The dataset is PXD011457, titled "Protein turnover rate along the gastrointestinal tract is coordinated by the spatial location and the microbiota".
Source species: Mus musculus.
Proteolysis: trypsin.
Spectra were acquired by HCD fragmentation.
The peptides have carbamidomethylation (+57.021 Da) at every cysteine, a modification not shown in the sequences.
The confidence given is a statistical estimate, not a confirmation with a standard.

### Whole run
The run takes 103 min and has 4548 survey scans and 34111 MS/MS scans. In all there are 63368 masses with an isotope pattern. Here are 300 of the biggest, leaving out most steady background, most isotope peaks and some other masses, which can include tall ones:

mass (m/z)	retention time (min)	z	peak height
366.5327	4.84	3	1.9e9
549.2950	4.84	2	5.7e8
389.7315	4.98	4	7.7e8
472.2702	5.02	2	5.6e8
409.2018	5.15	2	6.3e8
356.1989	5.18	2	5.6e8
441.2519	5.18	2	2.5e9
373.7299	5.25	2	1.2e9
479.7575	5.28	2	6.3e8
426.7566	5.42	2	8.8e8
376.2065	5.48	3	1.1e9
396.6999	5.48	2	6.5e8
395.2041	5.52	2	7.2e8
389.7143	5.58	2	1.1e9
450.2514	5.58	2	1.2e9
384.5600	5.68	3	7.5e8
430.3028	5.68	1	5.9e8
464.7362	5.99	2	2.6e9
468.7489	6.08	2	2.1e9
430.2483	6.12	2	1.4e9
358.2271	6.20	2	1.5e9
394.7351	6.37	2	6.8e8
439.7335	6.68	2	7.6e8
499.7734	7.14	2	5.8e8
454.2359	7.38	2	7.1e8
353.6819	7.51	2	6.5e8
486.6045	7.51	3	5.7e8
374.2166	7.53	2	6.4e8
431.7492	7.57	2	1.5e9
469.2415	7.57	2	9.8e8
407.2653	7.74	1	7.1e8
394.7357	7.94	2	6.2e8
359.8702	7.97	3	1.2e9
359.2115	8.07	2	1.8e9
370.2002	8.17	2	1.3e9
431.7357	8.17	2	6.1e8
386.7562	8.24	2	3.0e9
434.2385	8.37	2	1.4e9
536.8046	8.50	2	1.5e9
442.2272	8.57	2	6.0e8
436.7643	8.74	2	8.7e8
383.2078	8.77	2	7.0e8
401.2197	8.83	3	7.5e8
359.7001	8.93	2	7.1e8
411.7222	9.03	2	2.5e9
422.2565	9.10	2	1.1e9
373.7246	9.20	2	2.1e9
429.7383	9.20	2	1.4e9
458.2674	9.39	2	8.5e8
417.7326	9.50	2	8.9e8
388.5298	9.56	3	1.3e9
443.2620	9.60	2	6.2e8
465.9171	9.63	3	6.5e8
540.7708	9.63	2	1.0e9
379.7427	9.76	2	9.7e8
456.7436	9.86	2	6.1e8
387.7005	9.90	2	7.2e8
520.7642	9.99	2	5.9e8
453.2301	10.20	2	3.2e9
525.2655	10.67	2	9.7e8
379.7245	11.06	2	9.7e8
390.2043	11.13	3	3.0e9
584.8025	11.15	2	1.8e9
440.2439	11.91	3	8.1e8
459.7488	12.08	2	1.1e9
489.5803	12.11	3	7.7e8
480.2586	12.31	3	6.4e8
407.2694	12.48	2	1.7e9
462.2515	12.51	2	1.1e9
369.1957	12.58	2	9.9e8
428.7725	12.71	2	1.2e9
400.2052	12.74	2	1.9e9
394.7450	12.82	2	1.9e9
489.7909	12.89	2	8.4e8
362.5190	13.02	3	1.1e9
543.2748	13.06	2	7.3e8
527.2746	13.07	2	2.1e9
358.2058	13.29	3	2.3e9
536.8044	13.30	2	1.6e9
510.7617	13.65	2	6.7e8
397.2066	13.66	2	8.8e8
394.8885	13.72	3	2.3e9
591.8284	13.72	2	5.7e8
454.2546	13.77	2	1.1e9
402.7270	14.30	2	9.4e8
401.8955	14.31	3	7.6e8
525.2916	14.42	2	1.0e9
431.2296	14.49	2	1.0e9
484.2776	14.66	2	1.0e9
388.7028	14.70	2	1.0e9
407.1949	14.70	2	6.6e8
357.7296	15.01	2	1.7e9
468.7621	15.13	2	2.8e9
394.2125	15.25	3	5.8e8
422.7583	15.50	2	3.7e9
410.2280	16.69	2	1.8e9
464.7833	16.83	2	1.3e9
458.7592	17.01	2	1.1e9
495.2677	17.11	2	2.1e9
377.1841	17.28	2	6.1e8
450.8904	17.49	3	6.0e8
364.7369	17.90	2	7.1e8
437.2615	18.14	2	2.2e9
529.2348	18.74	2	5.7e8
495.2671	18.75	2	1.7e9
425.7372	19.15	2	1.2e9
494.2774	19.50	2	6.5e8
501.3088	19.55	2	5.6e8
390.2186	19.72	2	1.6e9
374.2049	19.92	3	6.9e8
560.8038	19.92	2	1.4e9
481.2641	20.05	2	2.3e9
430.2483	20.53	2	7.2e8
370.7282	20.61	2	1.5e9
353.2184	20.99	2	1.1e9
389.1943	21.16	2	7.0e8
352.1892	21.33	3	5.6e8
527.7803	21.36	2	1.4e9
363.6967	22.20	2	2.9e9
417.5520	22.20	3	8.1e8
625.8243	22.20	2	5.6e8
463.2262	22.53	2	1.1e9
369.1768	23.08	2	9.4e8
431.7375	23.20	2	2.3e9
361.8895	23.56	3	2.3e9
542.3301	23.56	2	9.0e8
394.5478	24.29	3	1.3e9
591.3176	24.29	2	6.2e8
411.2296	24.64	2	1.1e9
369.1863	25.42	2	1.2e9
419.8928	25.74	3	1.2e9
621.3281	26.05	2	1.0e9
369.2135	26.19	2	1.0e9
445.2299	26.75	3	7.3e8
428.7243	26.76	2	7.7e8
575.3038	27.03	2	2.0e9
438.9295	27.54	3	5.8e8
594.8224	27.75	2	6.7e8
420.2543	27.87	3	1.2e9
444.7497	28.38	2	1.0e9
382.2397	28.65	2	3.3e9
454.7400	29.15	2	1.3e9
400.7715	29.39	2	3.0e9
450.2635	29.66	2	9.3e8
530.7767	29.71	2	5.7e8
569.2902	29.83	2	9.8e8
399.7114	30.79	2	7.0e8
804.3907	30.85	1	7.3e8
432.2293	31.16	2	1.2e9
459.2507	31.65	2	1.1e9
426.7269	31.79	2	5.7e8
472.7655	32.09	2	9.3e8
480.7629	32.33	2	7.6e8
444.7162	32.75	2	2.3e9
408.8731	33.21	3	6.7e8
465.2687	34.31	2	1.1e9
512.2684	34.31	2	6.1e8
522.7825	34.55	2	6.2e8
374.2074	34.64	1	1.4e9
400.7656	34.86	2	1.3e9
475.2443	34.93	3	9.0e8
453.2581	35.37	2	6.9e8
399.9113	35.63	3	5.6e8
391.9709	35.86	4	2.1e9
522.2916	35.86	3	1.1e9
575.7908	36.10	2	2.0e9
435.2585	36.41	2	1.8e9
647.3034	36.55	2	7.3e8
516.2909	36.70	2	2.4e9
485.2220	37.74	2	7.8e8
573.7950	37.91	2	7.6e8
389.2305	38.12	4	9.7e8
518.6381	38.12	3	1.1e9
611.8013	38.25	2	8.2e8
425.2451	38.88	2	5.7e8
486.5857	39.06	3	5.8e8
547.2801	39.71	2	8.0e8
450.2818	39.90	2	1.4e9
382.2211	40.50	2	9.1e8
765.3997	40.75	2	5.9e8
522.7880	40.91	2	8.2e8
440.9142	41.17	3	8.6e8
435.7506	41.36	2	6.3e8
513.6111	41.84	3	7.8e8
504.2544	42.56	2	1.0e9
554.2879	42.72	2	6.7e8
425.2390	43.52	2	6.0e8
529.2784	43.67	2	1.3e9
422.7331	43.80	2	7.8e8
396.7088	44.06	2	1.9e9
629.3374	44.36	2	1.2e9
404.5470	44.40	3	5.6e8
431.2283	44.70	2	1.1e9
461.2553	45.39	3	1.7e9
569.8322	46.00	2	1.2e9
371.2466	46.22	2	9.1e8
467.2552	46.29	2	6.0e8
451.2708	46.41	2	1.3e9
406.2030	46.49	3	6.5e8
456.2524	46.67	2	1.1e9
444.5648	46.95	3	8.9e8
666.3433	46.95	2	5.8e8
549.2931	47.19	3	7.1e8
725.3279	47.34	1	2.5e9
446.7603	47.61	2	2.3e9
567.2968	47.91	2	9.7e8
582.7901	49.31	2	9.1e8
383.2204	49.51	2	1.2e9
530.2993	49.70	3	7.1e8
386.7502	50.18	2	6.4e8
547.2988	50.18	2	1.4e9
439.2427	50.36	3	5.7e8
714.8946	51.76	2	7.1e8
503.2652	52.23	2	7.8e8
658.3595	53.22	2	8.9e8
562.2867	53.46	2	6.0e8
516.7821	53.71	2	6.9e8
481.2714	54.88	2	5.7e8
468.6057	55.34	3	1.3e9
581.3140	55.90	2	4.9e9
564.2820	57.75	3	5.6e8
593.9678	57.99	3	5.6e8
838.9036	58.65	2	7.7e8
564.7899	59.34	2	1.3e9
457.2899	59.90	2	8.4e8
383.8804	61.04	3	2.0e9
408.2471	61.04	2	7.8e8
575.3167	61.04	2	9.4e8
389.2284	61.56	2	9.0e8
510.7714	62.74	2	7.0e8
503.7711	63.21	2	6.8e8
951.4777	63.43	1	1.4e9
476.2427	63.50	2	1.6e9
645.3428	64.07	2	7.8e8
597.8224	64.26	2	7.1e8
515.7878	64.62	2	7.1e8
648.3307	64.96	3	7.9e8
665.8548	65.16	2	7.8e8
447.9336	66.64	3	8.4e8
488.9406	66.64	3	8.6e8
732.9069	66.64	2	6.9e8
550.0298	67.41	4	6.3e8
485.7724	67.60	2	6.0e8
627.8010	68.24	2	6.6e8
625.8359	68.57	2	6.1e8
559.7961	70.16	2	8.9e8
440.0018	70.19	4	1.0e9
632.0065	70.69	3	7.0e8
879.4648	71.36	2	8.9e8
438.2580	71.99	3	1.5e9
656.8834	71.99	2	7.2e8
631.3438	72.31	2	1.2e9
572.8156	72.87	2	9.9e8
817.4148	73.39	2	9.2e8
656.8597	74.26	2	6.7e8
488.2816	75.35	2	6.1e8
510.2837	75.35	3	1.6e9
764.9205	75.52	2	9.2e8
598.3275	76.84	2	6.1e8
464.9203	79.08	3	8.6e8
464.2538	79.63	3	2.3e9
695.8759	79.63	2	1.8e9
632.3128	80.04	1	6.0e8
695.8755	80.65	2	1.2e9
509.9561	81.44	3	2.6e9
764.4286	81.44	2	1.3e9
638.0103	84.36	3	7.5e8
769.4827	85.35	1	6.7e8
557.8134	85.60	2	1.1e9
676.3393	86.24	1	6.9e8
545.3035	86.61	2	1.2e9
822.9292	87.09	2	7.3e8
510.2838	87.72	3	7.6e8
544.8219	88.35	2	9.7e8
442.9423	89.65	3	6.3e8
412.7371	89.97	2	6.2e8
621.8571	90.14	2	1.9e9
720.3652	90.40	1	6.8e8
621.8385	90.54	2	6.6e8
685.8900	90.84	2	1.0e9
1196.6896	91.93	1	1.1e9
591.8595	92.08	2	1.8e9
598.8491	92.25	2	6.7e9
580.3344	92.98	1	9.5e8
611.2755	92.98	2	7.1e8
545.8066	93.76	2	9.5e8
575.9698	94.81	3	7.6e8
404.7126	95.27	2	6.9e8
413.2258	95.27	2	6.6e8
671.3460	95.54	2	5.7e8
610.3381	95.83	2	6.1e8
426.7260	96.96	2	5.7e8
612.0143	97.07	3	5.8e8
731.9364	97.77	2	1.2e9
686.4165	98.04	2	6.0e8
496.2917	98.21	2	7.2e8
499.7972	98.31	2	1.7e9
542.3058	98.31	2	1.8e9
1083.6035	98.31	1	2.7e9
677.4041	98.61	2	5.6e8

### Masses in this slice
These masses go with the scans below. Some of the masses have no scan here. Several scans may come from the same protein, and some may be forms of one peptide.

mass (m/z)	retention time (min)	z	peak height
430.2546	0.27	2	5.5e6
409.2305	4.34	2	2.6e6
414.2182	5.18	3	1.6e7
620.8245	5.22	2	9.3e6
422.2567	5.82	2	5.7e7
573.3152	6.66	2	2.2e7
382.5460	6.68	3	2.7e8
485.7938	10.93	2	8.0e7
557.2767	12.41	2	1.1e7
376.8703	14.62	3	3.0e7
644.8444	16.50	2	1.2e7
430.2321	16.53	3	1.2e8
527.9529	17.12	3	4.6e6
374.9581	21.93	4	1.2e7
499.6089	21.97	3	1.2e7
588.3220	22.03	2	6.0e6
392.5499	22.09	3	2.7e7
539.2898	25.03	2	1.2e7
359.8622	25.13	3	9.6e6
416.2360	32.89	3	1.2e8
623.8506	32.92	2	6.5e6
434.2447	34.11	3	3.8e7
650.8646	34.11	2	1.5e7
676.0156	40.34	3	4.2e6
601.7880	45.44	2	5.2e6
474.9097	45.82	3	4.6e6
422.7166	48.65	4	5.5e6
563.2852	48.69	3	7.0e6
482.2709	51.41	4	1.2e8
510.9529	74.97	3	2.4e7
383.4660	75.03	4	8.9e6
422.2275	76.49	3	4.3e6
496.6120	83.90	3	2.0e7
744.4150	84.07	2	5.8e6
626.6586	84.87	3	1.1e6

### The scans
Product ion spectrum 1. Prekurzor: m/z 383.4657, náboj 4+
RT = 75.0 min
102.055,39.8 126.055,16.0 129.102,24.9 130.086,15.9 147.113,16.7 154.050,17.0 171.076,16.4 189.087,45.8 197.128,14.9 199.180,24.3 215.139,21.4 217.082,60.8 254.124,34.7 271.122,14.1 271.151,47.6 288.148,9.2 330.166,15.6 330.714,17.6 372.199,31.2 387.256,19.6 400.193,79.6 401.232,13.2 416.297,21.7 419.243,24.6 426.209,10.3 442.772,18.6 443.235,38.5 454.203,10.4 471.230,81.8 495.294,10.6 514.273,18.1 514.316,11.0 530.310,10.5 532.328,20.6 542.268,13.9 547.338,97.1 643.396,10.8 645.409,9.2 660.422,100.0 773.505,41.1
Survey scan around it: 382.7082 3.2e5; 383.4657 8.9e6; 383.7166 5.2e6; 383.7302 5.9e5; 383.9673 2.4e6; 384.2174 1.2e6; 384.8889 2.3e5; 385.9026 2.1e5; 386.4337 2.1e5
Potential peptides:
  NREAASELLMRLK (99%)
Explained peaks:
147.113,y1
416.297,y3
547.338,y4
660.422,y5
330.714,y5^2
773.505,y6
387.256,y6^2
495.294,y8^2
271.151,b2
400.193,b3
471.230,b4
542.268,b5
129.102,y1-H2O
130.086,y1-NH3
530.310,y4-NH3
643.396,y5-NH3
442.772,y7-H2O^2
254.124,b2-NH3
454.203,b4-NH3
372.199,a3
443.235,a4
514.273,a5
189.087,internal SE-CO
217.082,internal SE
288.148,internal MR
330.166,internal SEL
401.232,internal LMR
514.316,internal LLMR
102.055,immonium E

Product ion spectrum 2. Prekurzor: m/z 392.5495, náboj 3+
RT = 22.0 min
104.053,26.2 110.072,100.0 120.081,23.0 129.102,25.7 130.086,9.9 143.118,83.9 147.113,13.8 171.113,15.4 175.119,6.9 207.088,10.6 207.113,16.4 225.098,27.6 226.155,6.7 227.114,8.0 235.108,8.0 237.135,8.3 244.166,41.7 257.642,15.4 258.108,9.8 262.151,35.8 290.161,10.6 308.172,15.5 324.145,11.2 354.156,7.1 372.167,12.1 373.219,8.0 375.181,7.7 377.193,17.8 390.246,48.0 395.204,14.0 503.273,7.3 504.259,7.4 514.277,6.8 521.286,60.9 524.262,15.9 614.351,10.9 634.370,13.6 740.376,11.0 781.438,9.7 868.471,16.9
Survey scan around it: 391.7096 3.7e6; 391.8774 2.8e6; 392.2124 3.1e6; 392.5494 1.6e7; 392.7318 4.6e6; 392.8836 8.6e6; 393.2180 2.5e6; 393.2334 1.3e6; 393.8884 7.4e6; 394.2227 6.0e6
Potential peptides:
  AVHSFLMSRK (99%)
Explained peaks:
147.113,y1
390.246,y3
521.286,y4
634.370,y5
781.438,y6
868.471,y7
503.273,y8^2
171.113,b2
308.172,b3
395.204,b4
129.102,y1-H2O
130.086,y1-NH3
373.219,y3-NH3
504.259,y4-NH3
290.161,b3-H2O
377.193,b4-H2O
524.262,b5-H2O
143.118,a2
207.088,internal HS-H2O
207.113,internal SF-CO
225.098,internal HS
235.108,internal SF
237.135,internal VH
354.156,internal HSF-H2O
372.167,internal HSF
375.181,internal MSR
104.053,immonium M
110.072,immonium H
120.081,immonium F

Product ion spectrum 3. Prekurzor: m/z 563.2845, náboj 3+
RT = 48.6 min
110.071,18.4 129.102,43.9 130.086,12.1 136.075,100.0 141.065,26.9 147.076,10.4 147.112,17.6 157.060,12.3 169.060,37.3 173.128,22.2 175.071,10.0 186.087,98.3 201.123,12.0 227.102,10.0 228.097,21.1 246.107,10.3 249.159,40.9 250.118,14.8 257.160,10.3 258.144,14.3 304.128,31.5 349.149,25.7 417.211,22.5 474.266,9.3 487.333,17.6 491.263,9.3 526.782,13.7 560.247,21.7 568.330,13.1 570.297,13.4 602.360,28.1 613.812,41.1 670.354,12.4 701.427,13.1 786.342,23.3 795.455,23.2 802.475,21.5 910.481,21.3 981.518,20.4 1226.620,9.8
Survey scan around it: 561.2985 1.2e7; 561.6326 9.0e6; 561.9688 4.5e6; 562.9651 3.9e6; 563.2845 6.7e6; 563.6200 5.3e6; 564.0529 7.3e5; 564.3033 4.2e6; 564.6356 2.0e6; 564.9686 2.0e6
Potential peptides:
  ANYISSAADNIRHQK (90%)
Explained peaks:
147.112,y1
568.330,y4
795.455,y6
910.481,y7
981.518,y8
491.263,y8^2
526.782,y9^2
570.297,y10^2
1226.620,y11
613.812,y11^2
670.354,y12^2
186.087,b2
349.149,b3
129.102,y1-H2O
130.086,y1-NH3
257.160,y2-H2O
258.144,y2-NH3
169.060,b2-NH3
147.076,internal SS-CO
157.060,internal SS-H2O
173.128,internal IS-CO
175.071,internal SS
201.123,internal IS
228.097,internal SSA-H2O
246.107,internal SSA
110.071,immonium H
136.075,immonium Y
Probably mixed in: KVCGDPEVTVDALRK, 3+, precursor 562.96. Ions: y4 487.333, b5 560.247, y5 602.360, y6 701.427, b7 786.342, y7 802.475

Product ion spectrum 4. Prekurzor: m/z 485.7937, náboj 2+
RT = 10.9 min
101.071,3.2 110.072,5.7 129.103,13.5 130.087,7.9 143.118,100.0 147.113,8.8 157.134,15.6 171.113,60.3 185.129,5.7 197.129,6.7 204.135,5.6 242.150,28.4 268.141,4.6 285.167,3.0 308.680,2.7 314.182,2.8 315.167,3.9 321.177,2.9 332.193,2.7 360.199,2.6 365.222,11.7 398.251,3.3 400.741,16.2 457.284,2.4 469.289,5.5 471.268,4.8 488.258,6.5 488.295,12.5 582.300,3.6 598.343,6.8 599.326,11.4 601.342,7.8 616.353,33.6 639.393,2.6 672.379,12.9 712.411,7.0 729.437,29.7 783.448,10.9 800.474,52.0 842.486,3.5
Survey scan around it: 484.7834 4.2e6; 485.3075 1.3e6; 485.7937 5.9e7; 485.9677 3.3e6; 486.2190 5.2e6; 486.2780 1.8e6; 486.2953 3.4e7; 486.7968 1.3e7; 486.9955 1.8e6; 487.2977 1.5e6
Potential peptides:
  GLALQRQGK (99%)
Explained peaks:
147.113,y1
204.135,y2
332.193,y3
488.295,y4
616.353,y5
308.680,y5^2
729.437,y6
365.222,y6^2
800.474,y7
400.741,y7^2
457.284,y8^2
171.113,b2
242.150,b3
639.393,b6
129.103,y1-H2O
130.087,y1-NH3
314.182,y3-H2O
315.167,y3-NH3
471.268,y4-NH3
599.326,y5-NH3
712.411,y6-NH3
783.448,y7-NH3
143.118,a2
157.134,internal LA-CO
185.129,internal LA
285.167,internal QR
398.251,internal LQR
469.289,internal ALQR
101.071,immonium Q

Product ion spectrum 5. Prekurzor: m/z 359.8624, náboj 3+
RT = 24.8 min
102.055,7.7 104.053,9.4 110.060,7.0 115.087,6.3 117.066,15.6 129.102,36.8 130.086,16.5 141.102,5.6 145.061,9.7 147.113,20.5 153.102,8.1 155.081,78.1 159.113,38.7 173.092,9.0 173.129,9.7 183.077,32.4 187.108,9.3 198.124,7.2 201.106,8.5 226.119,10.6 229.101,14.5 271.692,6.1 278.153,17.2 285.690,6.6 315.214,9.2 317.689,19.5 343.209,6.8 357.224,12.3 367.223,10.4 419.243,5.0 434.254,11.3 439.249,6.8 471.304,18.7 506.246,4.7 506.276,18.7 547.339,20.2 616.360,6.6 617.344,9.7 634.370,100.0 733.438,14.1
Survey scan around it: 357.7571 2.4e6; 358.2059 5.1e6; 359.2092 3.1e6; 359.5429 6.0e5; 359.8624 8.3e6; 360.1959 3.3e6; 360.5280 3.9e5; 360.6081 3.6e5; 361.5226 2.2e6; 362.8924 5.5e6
Potential peptides:
  EAGSVSLRMK (99%)
Explained peaks:
147.113,y1
278.153,y2
434.254,y3
547.339,y4
634.370,y5
317.689,y5^2
733.438,y6
367.223,y6^2
439.249,y8^2
129.102,y1-H2O
130.086,y1-NH3
616.360,y5-H2O
617.344,y5-NH3
183.077,b2-H2O
102.055,a1
173.092,a2
117.066,internal GS-CO
145.061,internal GS
159.113,internal SV-CO
187.108,internal SV
357.224,internal SLR
104.053,immonium M

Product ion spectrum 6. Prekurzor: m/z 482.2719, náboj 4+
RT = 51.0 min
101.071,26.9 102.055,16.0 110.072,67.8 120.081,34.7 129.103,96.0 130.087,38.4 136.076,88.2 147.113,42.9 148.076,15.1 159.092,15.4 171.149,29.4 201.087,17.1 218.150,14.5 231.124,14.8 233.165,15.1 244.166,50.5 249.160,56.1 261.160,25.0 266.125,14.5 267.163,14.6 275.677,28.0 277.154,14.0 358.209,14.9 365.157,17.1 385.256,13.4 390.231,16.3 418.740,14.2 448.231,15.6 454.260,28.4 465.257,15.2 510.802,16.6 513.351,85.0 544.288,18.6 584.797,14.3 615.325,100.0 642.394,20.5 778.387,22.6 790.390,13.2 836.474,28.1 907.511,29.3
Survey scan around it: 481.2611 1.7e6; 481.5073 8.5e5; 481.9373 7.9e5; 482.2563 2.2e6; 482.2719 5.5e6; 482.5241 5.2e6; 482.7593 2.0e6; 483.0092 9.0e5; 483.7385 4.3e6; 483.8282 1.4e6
Potential peptides:
  KHQALQAEIAGHEPRIK (99%)
Explained peaks:
147.113,y1
513.351,y4
642.394,y5
390.231,y6^2
836.474,y7
418.740,y7^2
907.511,y8
454.260,y8^2
510.802,y9^2
465.257,b4
129.103,y1-H2O
130.087,y1-NH3
448.231,b4-NH3
266.125,internal AGH
101.071,immonium Q
102.055,immonium E
110.072,immonium H

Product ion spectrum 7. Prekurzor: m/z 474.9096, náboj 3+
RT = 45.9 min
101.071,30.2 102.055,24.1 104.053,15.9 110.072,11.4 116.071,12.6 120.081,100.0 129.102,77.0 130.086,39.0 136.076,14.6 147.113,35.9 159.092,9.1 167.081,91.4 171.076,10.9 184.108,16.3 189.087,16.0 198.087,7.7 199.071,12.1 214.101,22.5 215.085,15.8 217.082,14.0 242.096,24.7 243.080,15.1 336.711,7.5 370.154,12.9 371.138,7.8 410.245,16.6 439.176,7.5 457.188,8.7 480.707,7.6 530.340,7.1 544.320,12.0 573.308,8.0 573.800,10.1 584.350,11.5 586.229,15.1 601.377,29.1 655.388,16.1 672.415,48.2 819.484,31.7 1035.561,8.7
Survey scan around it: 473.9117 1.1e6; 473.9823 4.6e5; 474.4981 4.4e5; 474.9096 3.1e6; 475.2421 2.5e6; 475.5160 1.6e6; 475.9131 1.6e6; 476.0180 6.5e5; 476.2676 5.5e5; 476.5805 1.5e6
Potential peptides:
  QMQSEFAARLNK (99%)
Explained peaks:
147.113,y1
530.340,y4
601.377,y5
672.415,y6
336.711,y6^2
819.484,y7
410.245,y7^2
1035.561,y9
129.102,y1-H2O
130.086,y1-NH3
584.350,y5-NH3
655.388,y6-NH3
573.308,y10-H2O^2
573.800,y10-NH3^2
242.096,b2-H2O
243.080,b2-NH3
370.154,b3-H2O
371.138,b3-NH3
457.188,b4-H2O
586.229,b5-H2O
101.071,a1
189.087,internal SE-CO
199.071,internal SE-H2O
217.082,internal SE
102.055,immonium E
104.053,immonium M
120.081,immonium F

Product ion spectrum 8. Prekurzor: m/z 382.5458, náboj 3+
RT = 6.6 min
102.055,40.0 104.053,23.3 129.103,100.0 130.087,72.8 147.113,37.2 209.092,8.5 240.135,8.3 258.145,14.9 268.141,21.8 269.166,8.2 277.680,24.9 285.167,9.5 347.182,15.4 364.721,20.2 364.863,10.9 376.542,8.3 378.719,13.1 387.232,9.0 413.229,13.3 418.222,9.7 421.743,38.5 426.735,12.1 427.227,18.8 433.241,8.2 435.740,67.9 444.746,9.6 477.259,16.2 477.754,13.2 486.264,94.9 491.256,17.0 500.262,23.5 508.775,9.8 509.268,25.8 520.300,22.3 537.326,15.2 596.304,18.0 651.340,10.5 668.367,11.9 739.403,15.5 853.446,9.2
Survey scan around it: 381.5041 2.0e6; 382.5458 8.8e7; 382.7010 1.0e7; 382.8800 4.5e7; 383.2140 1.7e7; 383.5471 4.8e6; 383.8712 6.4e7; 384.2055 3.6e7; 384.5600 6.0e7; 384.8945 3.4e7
Potential peptides:
  QRIRMANEK (99%)
Explained peaks:
147.113,y1
285.167,b2
277.680,b4^2
378.719,b6^2
435.740,b7^2
500.262,b8^2
129.103,y1-H2O
130.087,y1-NH3
258.145,y2-H2O
268.141,b2-NH3
537.326,b4-NH3
269.166,b4-NH3^2
668.367,b5-NH3
739.403,b6-NH3
853.446,b7-NH3
426.735,b7-H2O^2
427.227,b7-NH3^2
491.256,b8-H2O^2
376.542,precursor-H2O^3
102.055,immonium E
104.053,immonium M

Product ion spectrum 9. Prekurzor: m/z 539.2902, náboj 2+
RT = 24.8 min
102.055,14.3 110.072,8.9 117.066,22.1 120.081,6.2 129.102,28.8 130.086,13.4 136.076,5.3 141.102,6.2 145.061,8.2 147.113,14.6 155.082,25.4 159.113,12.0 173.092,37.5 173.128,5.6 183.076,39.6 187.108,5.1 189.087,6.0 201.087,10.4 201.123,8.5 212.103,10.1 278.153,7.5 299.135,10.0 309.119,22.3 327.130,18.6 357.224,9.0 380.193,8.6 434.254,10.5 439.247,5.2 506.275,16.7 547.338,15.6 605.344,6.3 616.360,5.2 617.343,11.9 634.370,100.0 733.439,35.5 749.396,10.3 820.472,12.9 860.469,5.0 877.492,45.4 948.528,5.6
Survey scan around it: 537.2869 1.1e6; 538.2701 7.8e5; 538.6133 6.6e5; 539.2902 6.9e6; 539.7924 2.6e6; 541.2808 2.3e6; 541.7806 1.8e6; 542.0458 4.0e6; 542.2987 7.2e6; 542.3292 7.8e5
The same neutral mass as scan 5, at another charge and at about the same time. The peaks in common include that scan's y1, y2, y3, y4, y5, y6 and y8^2.
Potential peptides:
  EAGSVSLRMK (99%)
Explained peaks:
147.113,y1
278.153,y2
434.254,y3
547.338,y4
634.370,y5
733.439,y6
820.472,y7
877.492,y8
439.247,y8^2
948.528,y9
201.087,b2
129.102,y1-H2O
130.086,y1-NH3
616.360,y5-H2O
617.343,y5-NH3
860.469,y8-NH3
183.076,b2-H2O
327.130,b4-H2O
102.055,a1
173.092,a2
117.066,internal GS-CO
145.061,internal GS
159.113,internal SV-CO
173.128,internal SL-CO
187.108,internal SV
201.123,internal SL
357.224,internal SLR

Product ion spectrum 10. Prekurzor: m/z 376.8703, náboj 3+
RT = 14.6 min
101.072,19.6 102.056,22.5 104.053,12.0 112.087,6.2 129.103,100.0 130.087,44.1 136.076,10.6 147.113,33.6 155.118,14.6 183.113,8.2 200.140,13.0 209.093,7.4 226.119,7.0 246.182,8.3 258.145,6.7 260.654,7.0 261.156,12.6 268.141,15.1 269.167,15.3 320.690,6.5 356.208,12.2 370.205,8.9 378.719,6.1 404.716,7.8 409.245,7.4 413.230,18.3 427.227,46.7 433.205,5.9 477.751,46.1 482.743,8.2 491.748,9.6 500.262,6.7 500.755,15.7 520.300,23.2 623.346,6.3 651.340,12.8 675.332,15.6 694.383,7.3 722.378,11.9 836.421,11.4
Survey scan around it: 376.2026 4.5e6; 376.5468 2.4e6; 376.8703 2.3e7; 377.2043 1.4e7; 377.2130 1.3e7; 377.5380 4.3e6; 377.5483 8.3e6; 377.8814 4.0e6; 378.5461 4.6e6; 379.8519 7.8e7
Compared with scan 8, the neutral mass is about 17.03 Da lighter. Recurring here: scan 8's y1. Moved by the same mass, divided by the ion's charge: that scan's b2 to 268.141, b4^2 to 269.167, b6^2 to 370.205, b7^2 to 427.227, b8^2 to 491.748.
Potential peptides:
  (pyro)-QRIRMANEK (99%)
Explained peaks:
147.113,y1
268.141,b2
269.167,b4^2
370.205,b6^2
427.227,b7^2
491.748,b8^2
129.103,y1-H2O
130.087,y1-NH3
258.145,y2-H2O
520.300,b4-NH3
260.654,b4-NH3^2
651.340,b5-NH3
722.378,b6-NH3
836.421,b7-NH3
482.743,b8-H2O^2
101.072,immonium Q
102.056,immonium E
104.053,immonium M
112.087,immonium R-NH3

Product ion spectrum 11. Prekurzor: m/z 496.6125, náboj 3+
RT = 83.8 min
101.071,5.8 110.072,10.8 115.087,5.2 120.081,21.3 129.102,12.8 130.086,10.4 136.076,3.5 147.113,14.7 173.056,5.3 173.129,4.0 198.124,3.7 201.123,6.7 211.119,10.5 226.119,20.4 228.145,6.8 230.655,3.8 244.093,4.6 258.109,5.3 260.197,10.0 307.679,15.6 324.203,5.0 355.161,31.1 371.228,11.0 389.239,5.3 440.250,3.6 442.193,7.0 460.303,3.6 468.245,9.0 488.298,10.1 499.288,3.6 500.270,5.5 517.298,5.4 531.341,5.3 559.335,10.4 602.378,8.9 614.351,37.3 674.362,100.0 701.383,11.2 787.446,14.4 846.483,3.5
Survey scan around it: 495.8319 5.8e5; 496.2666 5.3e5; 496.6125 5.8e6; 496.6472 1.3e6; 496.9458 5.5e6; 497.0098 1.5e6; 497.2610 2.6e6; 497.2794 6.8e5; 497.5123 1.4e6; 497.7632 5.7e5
Potential peptides:
  ARIFADLSPQEIK (99%)
Explained peaks:
147.113,y1
260.197,y2
389.239,y3
517.298,y4
614.351,y5
307.679,y5^2
701.383,y6
228.145,b2
488.298,b4
559.335,b5
674.362,b6
787.446,b7
129.102,y1-H2O
130.086,y1-NH3
371.228,y3-H2O
499.288,y4-H2O
500.270,y4-NH3
211.119,b2-NH3
324.203,b3-NH3
460.303,a4
531.341,a5
173.129,internal LS-CO
198.124,internal PQ-CO
201.123,internal LS
226.119,internal PQ
258.109,internal QE
355.161,internal PQE
442.193,internal SPQE
468.245,internal PQEI
101.071,immonium Q
120.081,immonium F

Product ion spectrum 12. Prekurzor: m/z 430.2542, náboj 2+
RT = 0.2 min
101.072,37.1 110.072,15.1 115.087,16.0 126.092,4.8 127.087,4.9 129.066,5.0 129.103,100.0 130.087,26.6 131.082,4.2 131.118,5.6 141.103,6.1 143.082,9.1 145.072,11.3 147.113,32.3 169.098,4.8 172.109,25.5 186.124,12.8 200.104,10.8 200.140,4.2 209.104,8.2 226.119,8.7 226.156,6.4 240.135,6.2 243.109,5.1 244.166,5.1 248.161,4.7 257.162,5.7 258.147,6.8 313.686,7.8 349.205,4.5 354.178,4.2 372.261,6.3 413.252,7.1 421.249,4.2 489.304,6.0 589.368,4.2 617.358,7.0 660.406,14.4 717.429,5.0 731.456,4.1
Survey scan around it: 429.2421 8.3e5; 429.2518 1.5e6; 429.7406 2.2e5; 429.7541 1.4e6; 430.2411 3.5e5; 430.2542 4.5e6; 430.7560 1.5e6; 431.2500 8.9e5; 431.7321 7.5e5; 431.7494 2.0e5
Potential peptides:
  KNQTLQK (98%)
Explained peaks:
147.113,y1
489.304,y4
617.358,y5
129.103,y1-H2O
130.087,y1-NH3
257.162,y2-H2O
258.147,y2-NH3
226.119,b2-NH3
354.178,b3-NH3
421.249,precursor-H2O^2
101.072,immonium Q

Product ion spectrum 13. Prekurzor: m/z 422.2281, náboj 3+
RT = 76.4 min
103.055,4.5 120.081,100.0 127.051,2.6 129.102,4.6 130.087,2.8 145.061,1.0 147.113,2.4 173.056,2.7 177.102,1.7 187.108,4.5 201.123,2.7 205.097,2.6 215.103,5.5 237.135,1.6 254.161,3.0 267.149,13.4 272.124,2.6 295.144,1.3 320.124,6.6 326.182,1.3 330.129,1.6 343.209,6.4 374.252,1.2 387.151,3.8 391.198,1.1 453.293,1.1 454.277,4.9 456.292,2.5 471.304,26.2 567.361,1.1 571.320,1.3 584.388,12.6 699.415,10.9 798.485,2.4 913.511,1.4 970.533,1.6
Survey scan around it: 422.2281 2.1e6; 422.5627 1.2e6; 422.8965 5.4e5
Potential peptides:
  FFGDVDIPRAK (99%)
Explained peaks:
147.113,y1
374.252,y3
471.304,y4
584.388,y5
699.415,y6
798.485,y7
913.511,y8
970.533,y9
295.144,b2
129.102,y1-H2O
130.087,y1-NH3
201.123,y2-NH3
453.293,y4-H2O
454.277,y4-NH3
567.361,y5-NH3
267.149,a2
145.061,internal GD-CO
173.056,internal GD
177.102,internal FG-CO
187.108,internal DV-CO
205.097,internal FG
215.103,internal DV
254.161,internal PR
272.124,internal GDV
320.124,internal FGD
330.129,internal DVD
387.151,internal GDVD
120.081,immonium F

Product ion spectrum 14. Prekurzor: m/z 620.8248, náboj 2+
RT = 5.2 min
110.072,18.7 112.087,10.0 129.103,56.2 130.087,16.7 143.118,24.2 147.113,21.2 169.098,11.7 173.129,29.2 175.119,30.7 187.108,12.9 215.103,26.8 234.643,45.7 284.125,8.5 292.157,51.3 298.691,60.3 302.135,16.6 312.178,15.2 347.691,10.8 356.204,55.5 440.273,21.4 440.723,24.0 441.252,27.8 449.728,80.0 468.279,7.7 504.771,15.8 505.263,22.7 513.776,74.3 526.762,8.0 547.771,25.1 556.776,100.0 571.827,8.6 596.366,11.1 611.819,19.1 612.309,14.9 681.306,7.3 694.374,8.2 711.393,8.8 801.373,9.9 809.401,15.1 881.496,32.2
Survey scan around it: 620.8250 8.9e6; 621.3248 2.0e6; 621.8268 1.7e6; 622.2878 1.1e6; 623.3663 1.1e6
Potential peptides:
  VDSIDDRHRK (99%)
Explained peaks:
147.113,y1
440.273,y3
356.204,y5^2
513.776,y8^2
215.103,b2
302.135,b3
801.373,b7
547.771,b9^2
129.103,y1-H2O
130.087,y1-NH3
694.374,y5-NH3
347.691,y5-NH3^2
809.401,y6-NH3
504.771,y8-H2O^2
505.263,y8-NH3^2
284.125,b3-H2O
187.108,a2
611.819,precursor-H2O^2
612.309,precursor-NH3^2
110.072,immonium H
112.087,immonium R-NH3

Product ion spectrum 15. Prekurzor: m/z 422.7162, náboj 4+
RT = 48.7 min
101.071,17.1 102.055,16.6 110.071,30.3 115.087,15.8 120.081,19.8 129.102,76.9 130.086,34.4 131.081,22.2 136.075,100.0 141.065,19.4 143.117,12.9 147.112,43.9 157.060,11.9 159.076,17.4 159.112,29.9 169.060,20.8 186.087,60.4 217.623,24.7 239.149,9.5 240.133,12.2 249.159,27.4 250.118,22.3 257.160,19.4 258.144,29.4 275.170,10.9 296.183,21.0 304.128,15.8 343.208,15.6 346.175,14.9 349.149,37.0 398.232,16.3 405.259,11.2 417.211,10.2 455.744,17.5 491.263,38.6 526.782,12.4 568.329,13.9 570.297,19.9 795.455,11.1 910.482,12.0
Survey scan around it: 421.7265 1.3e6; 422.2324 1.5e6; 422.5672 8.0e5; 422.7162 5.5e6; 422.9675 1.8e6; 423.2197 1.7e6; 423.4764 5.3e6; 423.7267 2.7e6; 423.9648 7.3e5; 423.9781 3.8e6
The same neutral mass as scan 3, in a different charge state and at about the same time. Shared peaks include scan 3's b3, y1, y4, y6, y7, y8^2, y9^2 and y10^2.
Potential peptides:
  ANYISSAADNIRHQK (90%)
Explained peaks:
147.112,y1
275.170,y2
568.329,y4
795.455,y6
398.232,y6^2
910.482,y7
455.744,y7^2
491.263,y8^2
526.782,y9^2
570.297,y10^2
186.087,b2
349.149,b3
129.102,y1-H2O
130.086,y1-NH3
257.160,y2-H2O
258.144,y2-NH3
169.060,b2-NH3
131.081,internal SA-CO
141.065,internal SA-H2O
159.076,internal SA
101.071,immonium Q
110.071,immonium H
136.075,immonium Y

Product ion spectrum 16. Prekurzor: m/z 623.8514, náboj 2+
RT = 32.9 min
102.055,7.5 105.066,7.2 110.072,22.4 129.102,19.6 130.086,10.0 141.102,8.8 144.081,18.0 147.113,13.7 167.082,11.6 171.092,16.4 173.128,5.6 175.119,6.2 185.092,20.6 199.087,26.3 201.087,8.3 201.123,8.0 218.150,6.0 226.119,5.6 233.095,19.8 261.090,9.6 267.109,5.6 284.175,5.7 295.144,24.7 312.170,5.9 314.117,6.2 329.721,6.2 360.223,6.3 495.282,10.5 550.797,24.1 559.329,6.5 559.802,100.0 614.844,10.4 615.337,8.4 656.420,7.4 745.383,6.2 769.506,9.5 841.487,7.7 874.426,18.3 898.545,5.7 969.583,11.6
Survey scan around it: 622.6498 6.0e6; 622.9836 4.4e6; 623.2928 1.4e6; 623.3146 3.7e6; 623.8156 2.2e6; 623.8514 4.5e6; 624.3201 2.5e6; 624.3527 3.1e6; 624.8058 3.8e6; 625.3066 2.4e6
Potential peptides:
  EMAELTRLRK (90%)
Explained peaks:
147.113,y1
559.329,y9^2
261.090,b2
550.797,b9^2
129.102,y1-H2O
130.086,y1-NH3
656.420,y5-NH3
769.506,y6-NH3
898.545,y7-NH3
969.583,y8-NH3
314.117,b3-H2O
102.055,a1
233.095,a2
614.844,precursor-H2O^2
615.337,precursor-NH3^2

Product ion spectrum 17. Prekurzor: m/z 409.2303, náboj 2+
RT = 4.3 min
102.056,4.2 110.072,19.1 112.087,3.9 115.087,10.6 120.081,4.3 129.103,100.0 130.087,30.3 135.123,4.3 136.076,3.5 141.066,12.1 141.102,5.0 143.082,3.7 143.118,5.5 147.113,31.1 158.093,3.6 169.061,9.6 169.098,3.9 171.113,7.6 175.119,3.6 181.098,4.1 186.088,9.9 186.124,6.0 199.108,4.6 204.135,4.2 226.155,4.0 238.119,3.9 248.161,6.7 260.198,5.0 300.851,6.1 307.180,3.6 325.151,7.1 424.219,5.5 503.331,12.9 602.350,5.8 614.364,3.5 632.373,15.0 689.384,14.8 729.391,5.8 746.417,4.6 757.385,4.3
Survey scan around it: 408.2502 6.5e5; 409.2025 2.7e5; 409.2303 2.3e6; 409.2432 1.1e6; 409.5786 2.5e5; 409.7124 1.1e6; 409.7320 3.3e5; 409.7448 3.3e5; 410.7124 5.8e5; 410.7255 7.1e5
Potential peptides:
  ANESRLK (99%)
Explained peaks:
147.113,y1
260.198,y2
503.331,y4
632.373,y5
746.417,y6
186.088,b2
129.103,y1-H2O
130.087,y1-NH3
614.364,y5-H2O
729.391,y6-NH3
169.061,b2-NH3
158.093,a2
102.056,immonium E
112.087,immonium R-NH3

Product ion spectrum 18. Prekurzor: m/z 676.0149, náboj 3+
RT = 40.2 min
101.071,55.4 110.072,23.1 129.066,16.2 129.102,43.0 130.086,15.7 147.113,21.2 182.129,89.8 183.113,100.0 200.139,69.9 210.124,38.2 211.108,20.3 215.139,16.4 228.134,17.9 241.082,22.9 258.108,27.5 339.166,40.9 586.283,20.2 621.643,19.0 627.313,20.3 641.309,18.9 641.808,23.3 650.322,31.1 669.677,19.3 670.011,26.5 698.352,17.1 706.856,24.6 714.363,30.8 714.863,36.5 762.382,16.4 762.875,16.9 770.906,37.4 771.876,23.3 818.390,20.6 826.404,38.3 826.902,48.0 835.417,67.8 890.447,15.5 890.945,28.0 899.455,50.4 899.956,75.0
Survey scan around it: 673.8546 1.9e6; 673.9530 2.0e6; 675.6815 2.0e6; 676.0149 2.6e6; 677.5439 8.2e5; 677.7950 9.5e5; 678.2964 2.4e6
Potential peptides:
  QVQEIQSHMGRLERADK picked at isotope +1 (90%)
Explained peaks:
147.113,y1
714.363,y12^2
770.906,y13^2
899.455,y15^2
228.134,b2
129.102,y1-H2O
130.086,y1-NH3
890.447,y15-H2O^2
890.945,y15-NH3^2
210.124,b2-H2O
211.108,b2-NH3
339.166,b3-NH3
101.071,a1
200.139,a2
669.677,precursor-H2O^3
670.011,precursor-NH3^3
258.108,internal QE
110.072,immonium H
714.863,y12^2+i
899.956,y15^2+i

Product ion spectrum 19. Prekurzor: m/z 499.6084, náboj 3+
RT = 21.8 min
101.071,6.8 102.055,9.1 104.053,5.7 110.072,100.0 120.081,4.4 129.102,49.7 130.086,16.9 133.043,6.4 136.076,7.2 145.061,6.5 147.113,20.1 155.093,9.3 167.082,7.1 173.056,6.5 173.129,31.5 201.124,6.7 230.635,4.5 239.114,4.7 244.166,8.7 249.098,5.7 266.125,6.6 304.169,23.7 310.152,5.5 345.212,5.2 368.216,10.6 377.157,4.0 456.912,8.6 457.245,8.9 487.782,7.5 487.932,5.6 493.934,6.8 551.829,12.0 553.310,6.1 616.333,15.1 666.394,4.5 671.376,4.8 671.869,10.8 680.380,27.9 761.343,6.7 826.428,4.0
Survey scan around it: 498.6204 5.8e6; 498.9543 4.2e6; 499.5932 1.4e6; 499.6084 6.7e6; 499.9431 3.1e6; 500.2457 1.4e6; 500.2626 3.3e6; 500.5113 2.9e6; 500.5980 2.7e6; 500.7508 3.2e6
Potential peptides:
  HQEIRAMRSQLK (90%)
Explained peaks:
147.113,y1
551.829,y9^2
680.380,y11^2
266.125,b2
129.102,y1-H2O
130.086,y1-NH3
671.376,y11-H2O^2
671.869,y11-NH3^2
249.098,b2-NH3
377.157,b3-H2O
493.934,precursor-NH3^3
101.071,immonium Q
102.055,immonium E
104.053,immonium M
110.072,immonium H

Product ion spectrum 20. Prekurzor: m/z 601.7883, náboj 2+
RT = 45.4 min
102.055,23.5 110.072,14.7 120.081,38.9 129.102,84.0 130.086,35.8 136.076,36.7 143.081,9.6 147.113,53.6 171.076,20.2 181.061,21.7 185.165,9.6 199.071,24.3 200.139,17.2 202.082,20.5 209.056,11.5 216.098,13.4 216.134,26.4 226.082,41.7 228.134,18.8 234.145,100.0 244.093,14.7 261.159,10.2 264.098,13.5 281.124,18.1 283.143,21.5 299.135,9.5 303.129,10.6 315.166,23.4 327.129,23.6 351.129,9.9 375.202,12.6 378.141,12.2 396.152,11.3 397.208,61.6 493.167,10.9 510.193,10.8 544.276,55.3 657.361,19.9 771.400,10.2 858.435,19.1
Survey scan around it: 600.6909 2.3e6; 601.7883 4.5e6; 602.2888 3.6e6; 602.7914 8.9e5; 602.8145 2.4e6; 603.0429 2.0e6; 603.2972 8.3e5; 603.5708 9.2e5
Potential peptides:
  ENTSNIFYSK (99%)
Explained peaks:
147.113,y1
234.145,y2
397.208,y3
544.276,y4
657.361,y5
771.400,y6
858.435,y7
244.093,b2
129.102,y1-H2O
130.086,y1-NH3
216.134,y2-H2O
226.082,b2-H2O
327.129,b3-H2O
102.055,a1
216.098,a2
200.139,internal NI-CO
202.082,internal SN
228.134,internal NI
261.159,internal IF
303.129,internal NTS
315.166,internal SNI
375.202,internal NIF
120.081,immonium F
136.076,immonium Y

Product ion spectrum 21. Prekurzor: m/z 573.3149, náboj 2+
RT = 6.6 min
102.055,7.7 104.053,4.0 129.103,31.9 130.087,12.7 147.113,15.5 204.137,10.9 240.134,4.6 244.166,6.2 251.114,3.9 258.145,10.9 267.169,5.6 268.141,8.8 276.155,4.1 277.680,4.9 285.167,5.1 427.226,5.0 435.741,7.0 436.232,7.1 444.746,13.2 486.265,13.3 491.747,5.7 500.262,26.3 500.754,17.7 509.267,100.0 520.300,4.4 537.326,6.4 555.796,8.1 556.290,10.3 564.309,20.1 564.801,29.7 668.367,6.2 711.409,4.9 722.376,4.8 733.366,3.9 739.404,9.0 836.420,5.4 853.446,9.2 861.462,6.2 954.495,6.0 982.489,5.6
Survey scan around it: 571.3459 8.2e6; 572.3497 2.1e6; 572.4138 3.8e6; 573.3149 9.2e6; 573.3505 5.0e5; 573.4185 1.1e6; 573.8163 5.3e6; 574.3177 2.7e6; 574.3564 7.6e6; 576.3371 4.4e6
The same neutral mass as scan 8, in a different charge state and at about the same time. Shared peaks include scan 8's b2, b4^2, b7^2, b8^2 and y1.
Potential peptides:
  QRIRMANEK (99%)
Explained peaks:
147.113,y1
276.155,y2
861.462,y7
285.167,b2
277.680,b4^2
435.741,b7^2
500.262,b8^2
129.103,y1-H2O
130.087,y1-NH3
258.145,y2-H2O
268.141,b2-NH3
537.326,b4-NH3
668.367,b5-NH3
739.404,b6-NH3
853.446,b7-NH3
427.226,b7-NH3^2
982.489,b8-NH3
491.747,b8-NH3^2
564.309,precursor-H2O^2
564.801,precursor-NH3^2
102.055,immonium E
104.053,immonium M

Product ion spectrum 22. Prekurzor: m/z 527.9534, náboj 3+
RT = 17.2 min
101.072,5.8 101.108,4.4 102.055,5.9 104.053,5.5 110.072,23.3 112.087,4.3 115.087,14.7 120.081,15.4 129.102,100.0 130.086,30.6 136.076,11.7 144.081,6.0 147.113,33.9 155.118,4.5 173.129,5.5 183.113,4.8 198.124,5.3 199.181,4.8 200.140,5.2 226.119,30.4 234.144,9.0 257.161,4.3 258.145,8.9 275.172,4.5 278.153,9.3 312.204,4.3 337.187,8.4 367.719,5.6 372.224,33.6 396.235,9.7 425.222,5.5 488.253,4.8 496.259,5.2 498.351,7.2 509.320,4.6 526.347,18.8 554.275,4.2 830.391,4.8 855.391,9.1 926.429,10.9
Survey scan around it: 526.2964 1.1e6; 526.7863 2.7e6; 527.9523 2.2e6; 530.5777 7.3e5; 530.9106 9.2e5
Potential peptides:
  RKLQPQDDEVPQK picked at isotope +1 (99%)
Explained peaks:
147.113,y1
275.172,y2
372.224,y3
830.391,y7
526.347,b4
312.204,b5^2
129.102,y1-H2O
130.086,y1-NH3
257.161,y2-H2O
258.145,y2-NH3
509.320,b4-NH3
367.719,b6-NH3^2
498.351,a4
101.072,immonium Q
101.108,immonium K
102.055,immonium E
112.087,immonium R-NH3

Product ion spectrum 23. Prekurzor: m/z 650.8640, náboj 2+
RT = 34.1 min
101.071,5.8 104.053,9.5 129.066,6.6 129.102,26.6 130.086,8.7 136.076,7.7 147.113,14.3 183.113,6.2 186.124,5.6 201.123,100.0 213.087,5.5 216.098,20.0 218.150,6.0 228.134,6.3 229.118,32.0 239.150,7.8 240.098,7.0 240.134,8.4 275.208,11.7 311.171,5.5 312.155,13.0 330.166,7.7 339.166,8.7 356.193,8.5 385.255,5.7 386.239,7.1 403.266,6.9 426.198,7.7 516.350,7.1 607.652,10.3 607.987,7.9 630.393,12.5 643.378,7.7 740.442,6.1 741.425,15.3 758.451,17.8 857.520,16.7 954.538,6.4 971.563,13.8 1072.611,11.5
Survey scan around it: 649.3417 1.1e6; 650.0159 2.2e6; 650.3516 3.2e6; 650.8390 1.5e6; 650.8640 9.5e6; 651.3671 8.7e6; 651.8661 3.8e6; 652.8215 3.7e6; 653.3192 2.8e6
Potential peptides:
  DLTNVQNLQKK (99%)
Explained peaks:
147.113,y1
275.208,y2
403.266,y3
516.350,y4
630.393,y5
758.451,y6
857.520,y7
971.563,y8
1072.611,y9
229.118,b2
330.166,b3
129.102,y1-H2O
130.086,y1-NH3
385.255,y3-H2O
386.239,y3-NH3
741.425,y6-NH3
954.538,y8-NH3
312.155,b3-H2O
426.198,b4-H2O
201.123,a2
216.098,internal TN
228.134,internal VQ
356.193,internal QNL
101.071,immonium Q

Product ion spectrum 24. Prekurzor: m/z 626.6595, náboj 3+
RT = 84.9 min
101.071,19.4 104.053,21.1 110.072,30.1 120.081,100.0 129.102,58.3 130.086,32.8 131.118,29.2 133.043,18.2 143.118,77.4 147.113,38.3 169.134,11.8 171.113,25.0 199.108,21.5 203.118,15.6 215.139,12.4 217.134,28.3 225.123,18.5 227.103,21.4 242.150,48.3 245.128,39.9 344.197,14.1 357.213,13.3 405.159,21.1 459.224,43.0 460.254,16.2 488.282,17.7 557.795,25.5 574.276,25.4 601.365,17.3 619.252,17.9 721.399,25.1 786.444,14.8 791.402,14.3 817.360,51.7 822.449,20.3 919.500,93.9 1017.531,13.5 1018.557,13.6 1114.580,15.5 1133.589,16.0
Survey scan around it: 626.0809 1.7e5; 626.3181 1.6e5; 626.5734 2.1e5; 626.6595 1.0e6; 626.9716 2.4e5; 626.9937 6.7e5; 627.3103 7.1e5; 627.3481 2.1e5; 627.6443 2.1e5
Potential peptides:
  LQCPFVDVPTGTYPRK (90%)
Explained peaks:
147.113,y1
721.399,y6
822.449,y7
919.500,y8
460.254,y8^2
1133.589,y10
242.150,b2
129.102,y1-H2O
130.086,y1-NH3
225.123,b2-NH3
344.197,internal PFV
405.159,internal CPF
459.224,internal PFVD
101.071,immonium Q
120.081,immonium F
133.043,immonium C(cam)

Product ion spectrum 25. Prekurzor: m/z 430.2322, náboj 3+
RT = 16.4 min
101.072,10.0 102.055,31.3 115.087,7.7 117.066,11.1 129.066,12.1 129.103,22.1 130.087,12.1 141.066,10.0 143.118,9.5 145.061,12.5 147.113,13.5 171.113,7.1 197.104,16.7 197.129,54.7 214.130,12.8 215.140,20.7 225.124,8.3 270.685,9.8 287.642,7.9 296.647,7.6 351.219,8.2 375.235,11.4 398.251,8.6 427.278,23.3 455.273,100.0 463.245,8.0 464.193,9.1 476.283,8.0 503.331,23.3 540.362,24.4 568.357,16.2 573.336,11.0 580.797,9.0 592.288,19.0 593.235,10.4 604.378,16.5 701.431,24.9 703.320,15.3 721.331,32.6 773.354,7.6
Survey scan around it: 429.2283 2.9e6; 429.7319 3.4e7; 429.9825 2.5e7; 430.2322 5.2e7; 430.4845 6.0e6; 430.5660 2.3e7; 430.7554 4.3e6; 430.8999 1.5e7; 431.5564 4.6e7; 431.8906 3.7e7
Potential peptides:
  GRLAGIEERCK (99%)
Explained peaks:
147.113,y1
463.245,y3
592.288,y4
296.647,y4^2
721.331,y5
214.130,b2
398.251,b4
455.273,b5
568.357,b6
129.103,y1-H2O
130.087,y1-NH3
287.642,y4-H2O^2
703.320,y5-H2O
197.104,b2-NH3
427.278,a5
540.362,a6
102.055,immonium E

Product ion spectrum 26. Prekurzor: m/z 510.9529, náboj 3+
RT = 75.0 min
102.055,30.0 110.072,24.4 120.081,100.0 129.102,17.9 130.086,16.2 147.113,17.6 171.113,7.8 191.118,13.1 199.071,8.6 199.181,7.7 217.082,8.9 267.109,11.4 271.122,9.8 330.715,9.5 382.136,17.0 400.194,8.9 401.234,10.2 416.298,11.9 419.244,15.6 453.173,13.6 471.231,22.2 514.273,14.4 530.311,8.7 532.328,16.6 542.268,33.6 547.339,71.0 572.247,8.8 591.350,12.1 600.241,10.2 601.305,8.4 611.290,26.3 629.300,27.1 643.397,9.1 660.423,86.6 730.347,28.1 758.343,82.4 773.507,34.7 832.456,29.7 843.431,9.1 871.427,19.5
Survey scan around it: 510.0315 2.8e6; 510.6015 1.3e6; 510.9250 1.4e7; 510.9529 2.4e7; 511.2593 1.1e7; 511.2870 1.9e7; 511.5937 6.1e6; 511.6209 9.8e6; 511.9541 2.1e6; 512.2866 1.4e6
Same neutral mass as scan 1, in a different charge state and at about the same time. Recurring here: that scan's b4, b5, y1, y3, y4, y5, y5^2 and y6.
Potential peptides:
  NREAASELLMRLK (99%)
Explained peaks:
147.113,y1
416.298,y3
547.339,y4
660.423,y5
330.715,y5^2
773.507,y6
400.194,b3
471.231,b4
542.268,b5
629.300,b6
758.343,b7
871.427,b8
129.102,y1-H2O
130.086,y1-NH3
530.311,y4-NH3
643.397,y5-NH3
611.290,b6-H2O
514.273,a5
601.305,a6
730.347,a7
843.431,a8
199.071,internal SE-H2O
217.082,internal SE
401.234,internal LMR
102.055,immonium E

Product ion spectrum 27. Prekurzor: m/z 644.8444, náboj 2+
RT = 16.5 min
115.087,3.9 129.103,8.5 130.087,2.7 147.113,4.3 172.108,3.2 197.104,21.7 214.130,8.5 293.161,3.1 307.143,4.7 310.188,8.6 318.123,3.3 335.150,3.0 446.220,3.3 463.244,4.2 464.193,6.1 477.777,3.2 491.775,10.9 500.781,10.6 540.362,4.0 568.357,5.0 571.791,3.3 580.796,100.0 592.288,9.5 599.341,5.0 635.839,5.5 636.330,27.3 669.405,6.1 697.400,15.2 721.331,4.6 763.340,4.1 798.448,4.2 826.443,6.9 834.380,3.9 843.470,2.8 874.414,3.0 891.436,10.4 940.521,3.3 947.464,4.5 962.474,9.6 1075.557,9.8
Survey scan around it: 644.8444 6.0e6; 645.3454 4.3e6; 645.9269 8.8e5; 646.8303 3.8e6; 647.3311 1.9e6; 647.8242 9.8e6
Same neutral mass as scan 25, at another charge and at about the same time. The peaks in common include that scan's b2, b6, y1, y3, y4 and y5.
Potential peptides:
  GRLAGIEERCK (99%)
Explained peaks:
147.113,y1
307.143,y2
463.244,y3
592.288,y4
721.331,y5
891.436,y7
446.220,y7^2
962.474,y8
1075.557,y9
214.130,b2
568.357,b6
697.400,b7
826.443,b8
491.775,b9^2
571.791,b10^2
129.103,y1-H2O
130.087,y1-NH3
874.414,y7-NH3
197.104,b2-NH3
310.188,b3-NH3
540.362,a6
669.405,a7
798.448,a8
635.839,precursor-H2O^2
636.330,precursor-NH3^2

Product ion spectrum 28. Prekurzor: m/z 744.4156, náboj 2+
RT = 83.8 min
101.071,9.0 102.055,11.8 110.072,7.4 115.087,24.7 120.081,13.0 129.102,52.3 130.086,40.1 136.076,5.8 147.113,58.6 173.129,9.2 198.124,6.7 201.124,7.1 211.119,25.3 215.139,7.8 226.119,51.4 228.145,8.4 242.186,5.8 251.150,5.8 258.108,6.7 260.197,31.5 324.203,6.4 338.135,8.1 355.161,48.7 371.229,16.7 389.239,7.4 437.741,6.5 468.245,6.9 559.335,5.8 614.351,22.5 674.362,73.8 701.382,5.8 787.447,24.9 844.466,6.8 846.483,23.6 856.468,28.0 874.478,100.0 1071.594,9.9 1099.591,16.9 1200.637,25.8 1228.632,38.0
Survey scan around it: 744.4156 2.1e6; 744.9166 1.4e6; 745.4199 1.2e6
The same neutral mass as scan 11, at another charge and at about the same time. Recurring here: scan 11's b5, b6, b7, y1, y2, y3, y5 and y6.
Potential peptides:
  ARIFADLSPQEIK (99%)
Explained peaks:
147.113,y1
260.197,y2
389.239,y3
614.351,y5
701.382,y6
228.145,b2
559.335,b5
674.362,b6
787.447,b7
874.478,b8
437.741,b8^2
1099.591,b10
1228.632,b11
129.102,y1-H2O
130.086,y1-NH3
242.186,y2-H2O
371.229,y3-H2O
211.119,b2-NH3
324.203,b3-NH3
856.468,b8-H2O
846.483,a8
1071.594,a10
1200.637,a11
173.129,internal LS-CO
198.124,internal PQ-CO
201.124,internal LS
226.119,internal PQ
258.108,internal QE
355.161,internal PQE
468.245,internal PQEI
101.071,immonium Q
102.055,immonium E
120.081,immonium F

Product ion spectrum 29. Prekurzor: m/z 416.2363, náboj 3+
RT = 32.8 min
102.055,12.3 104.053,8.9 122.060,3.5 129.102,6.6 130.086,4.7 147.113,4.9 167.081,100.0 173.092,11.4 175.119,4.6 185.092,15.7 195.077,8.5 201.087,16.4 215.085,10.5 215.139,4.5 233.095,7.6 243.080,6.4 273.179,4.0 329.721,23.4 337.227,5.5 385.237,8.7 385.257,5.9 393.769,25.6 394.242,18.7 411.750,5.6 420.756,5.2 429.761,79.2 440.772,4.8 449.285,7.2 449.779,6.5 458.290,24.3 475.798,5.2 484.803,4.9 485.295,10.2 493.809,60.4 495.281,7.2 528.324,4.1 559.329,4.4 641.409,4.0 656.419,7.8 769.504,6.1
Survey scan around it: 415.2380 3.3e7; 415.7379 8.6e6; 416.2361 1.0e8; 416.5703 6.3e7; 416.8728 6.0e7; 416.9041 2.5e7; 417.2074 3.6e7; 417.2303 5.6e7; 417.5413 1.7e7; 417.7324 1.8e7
Potential peptides:
  EMAELTRLRK (99%)
Explained peaks:
147.113,y1
337.227,y5^2
393.769,y6^2
458.290,y7^2
493.809,y8^2
559.329,y9^2
129.102,y1-H2O
130.086,y1-NH3
656.419,y5-NH3
769.504,y6-NH3
385.257,y6-NH3^2
449.285,y7-H2O^2
449.779,y7-NH3^2
484.803,y8-H2O^2
485.295,y8-NH3^2
243.080,b2-H2O
102.055,a1
233.095,a2
104.053,immonium M

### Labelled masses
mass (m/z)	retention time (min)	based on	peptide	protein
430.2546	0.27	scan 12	KNQTLQK	Sptbn1 (or a close relative)
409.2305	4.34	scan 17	ANESRLK	Sptan1
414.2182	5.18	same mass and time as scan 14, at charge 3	VDSIDDRHRK	Sptbn1
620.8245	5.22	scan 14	VDSIDDRHRK	Sptbn1
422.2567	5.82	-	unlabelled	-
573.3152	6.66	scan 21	QRIRMANEK	Serp1 (or a close relative)
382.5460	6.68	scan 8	QRIRMANEK	Serp1 (or a close relative)
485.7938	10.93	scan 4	GLALQRQGK	Sptan1
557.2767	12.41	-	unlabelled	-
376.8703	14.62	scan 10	(pyro)-QRIRMANEK	Serp1 (or a close relative)
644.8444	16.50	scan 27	GRLAGIEERCK	Sptbn1
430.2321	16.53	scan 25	GRLAGIEERCK	Sptbn1
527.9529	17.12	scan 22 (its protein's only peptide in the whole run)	RKLQPQDDEVPQK picked at isotope +1	Rnmt (rests on one peptide)
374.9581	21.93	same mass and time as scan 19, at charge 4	HQEIRAMRSQLK	Sptan1
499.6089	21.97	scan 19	HQEIRAMRSQLK	Sptan1
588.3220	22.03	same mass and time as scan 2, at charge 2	AVHSFLMSRK	Aoc1
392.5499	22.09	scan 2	AVHSFLMSRK	Aoc1
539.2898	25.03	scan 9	EAGSVSLRMK	Sptan1
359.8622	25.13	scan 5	EAGSVSLRMK	Sptan1
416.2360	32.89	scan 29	EMAELTRLRK	Sptbn1
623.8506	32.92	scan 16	EMAELTRLRK	Sptbn1
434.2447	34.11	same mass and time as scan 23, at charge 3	DLTNVQNLQKK	Sptan1
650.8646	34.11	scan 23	DLTNVQNLQKK	Sptan1
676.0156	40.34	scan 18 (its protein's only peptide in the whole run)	QVQEIQSHMGRLERADK picked at isotope +1	Gosr2 (rests on one peptide)
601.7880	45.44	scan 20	ENTSNIFYSK	Golga5
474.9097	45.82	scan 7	QMQSEFAARLNK	Golga5
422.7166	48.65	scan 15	ANYISSAADNIRHQK	Golga5
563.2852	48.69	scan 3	ANYISSAADNIRHQK	Golga5
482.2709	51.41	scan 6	KHQALQAEIAGHEPRIK	Sptan1
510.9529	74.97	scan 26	NREAASELLMRLK	Sptbn1
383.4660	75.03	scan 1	NREAASELLMRLK	Sptbn1
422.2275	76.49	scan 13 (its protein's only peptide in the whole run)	FFGDVDIPRAK	Depdc7 (rests on one peptide)
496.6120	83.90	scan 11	ARIFADLSPQEIK	Aoc1
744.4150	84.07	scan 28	ARIFADLSPQEIK	Aoc1
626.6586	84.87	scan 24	LQCPFVDVPTGTYPRK	Arhgap5

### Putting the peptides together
- Scans 1, 12, 14, 16, 25, 26, 27 and 29: 5 peptides of Spectrin beta chain, non-erythrocytic 1 (Sptbn1, Q62261). These scans cover residues 822-842, 1250-1272 and 1526-1532 of its 2363 residues. 1 of the peptides could also come from a close relative.
- Scans 2, 11 and 28: 2 peptides of Diamine oxidase [copper-containing] (Aoc1, Q8JZQ5). These scans cover residues 30-52 of its 751 residues.
- Scans 3, 7, 15 and 20: 3 peptides of Golgin subfamily A member 5 (Golga5, Q9QYE6). These scans cover residues 29-38, 60-74 and 368-379 of its 729 residues.
- Scans 4, 5, 6, 9, 17, 19 and 23: 6 peptides of Spectrin alpha chain, non-erythrocytic 1 (Sptan1, P16546). These scans cover residues 242-250, 709-719, 825-841, 1058-1067, 1142-1148 and 2252-2263 of its 2472 residues.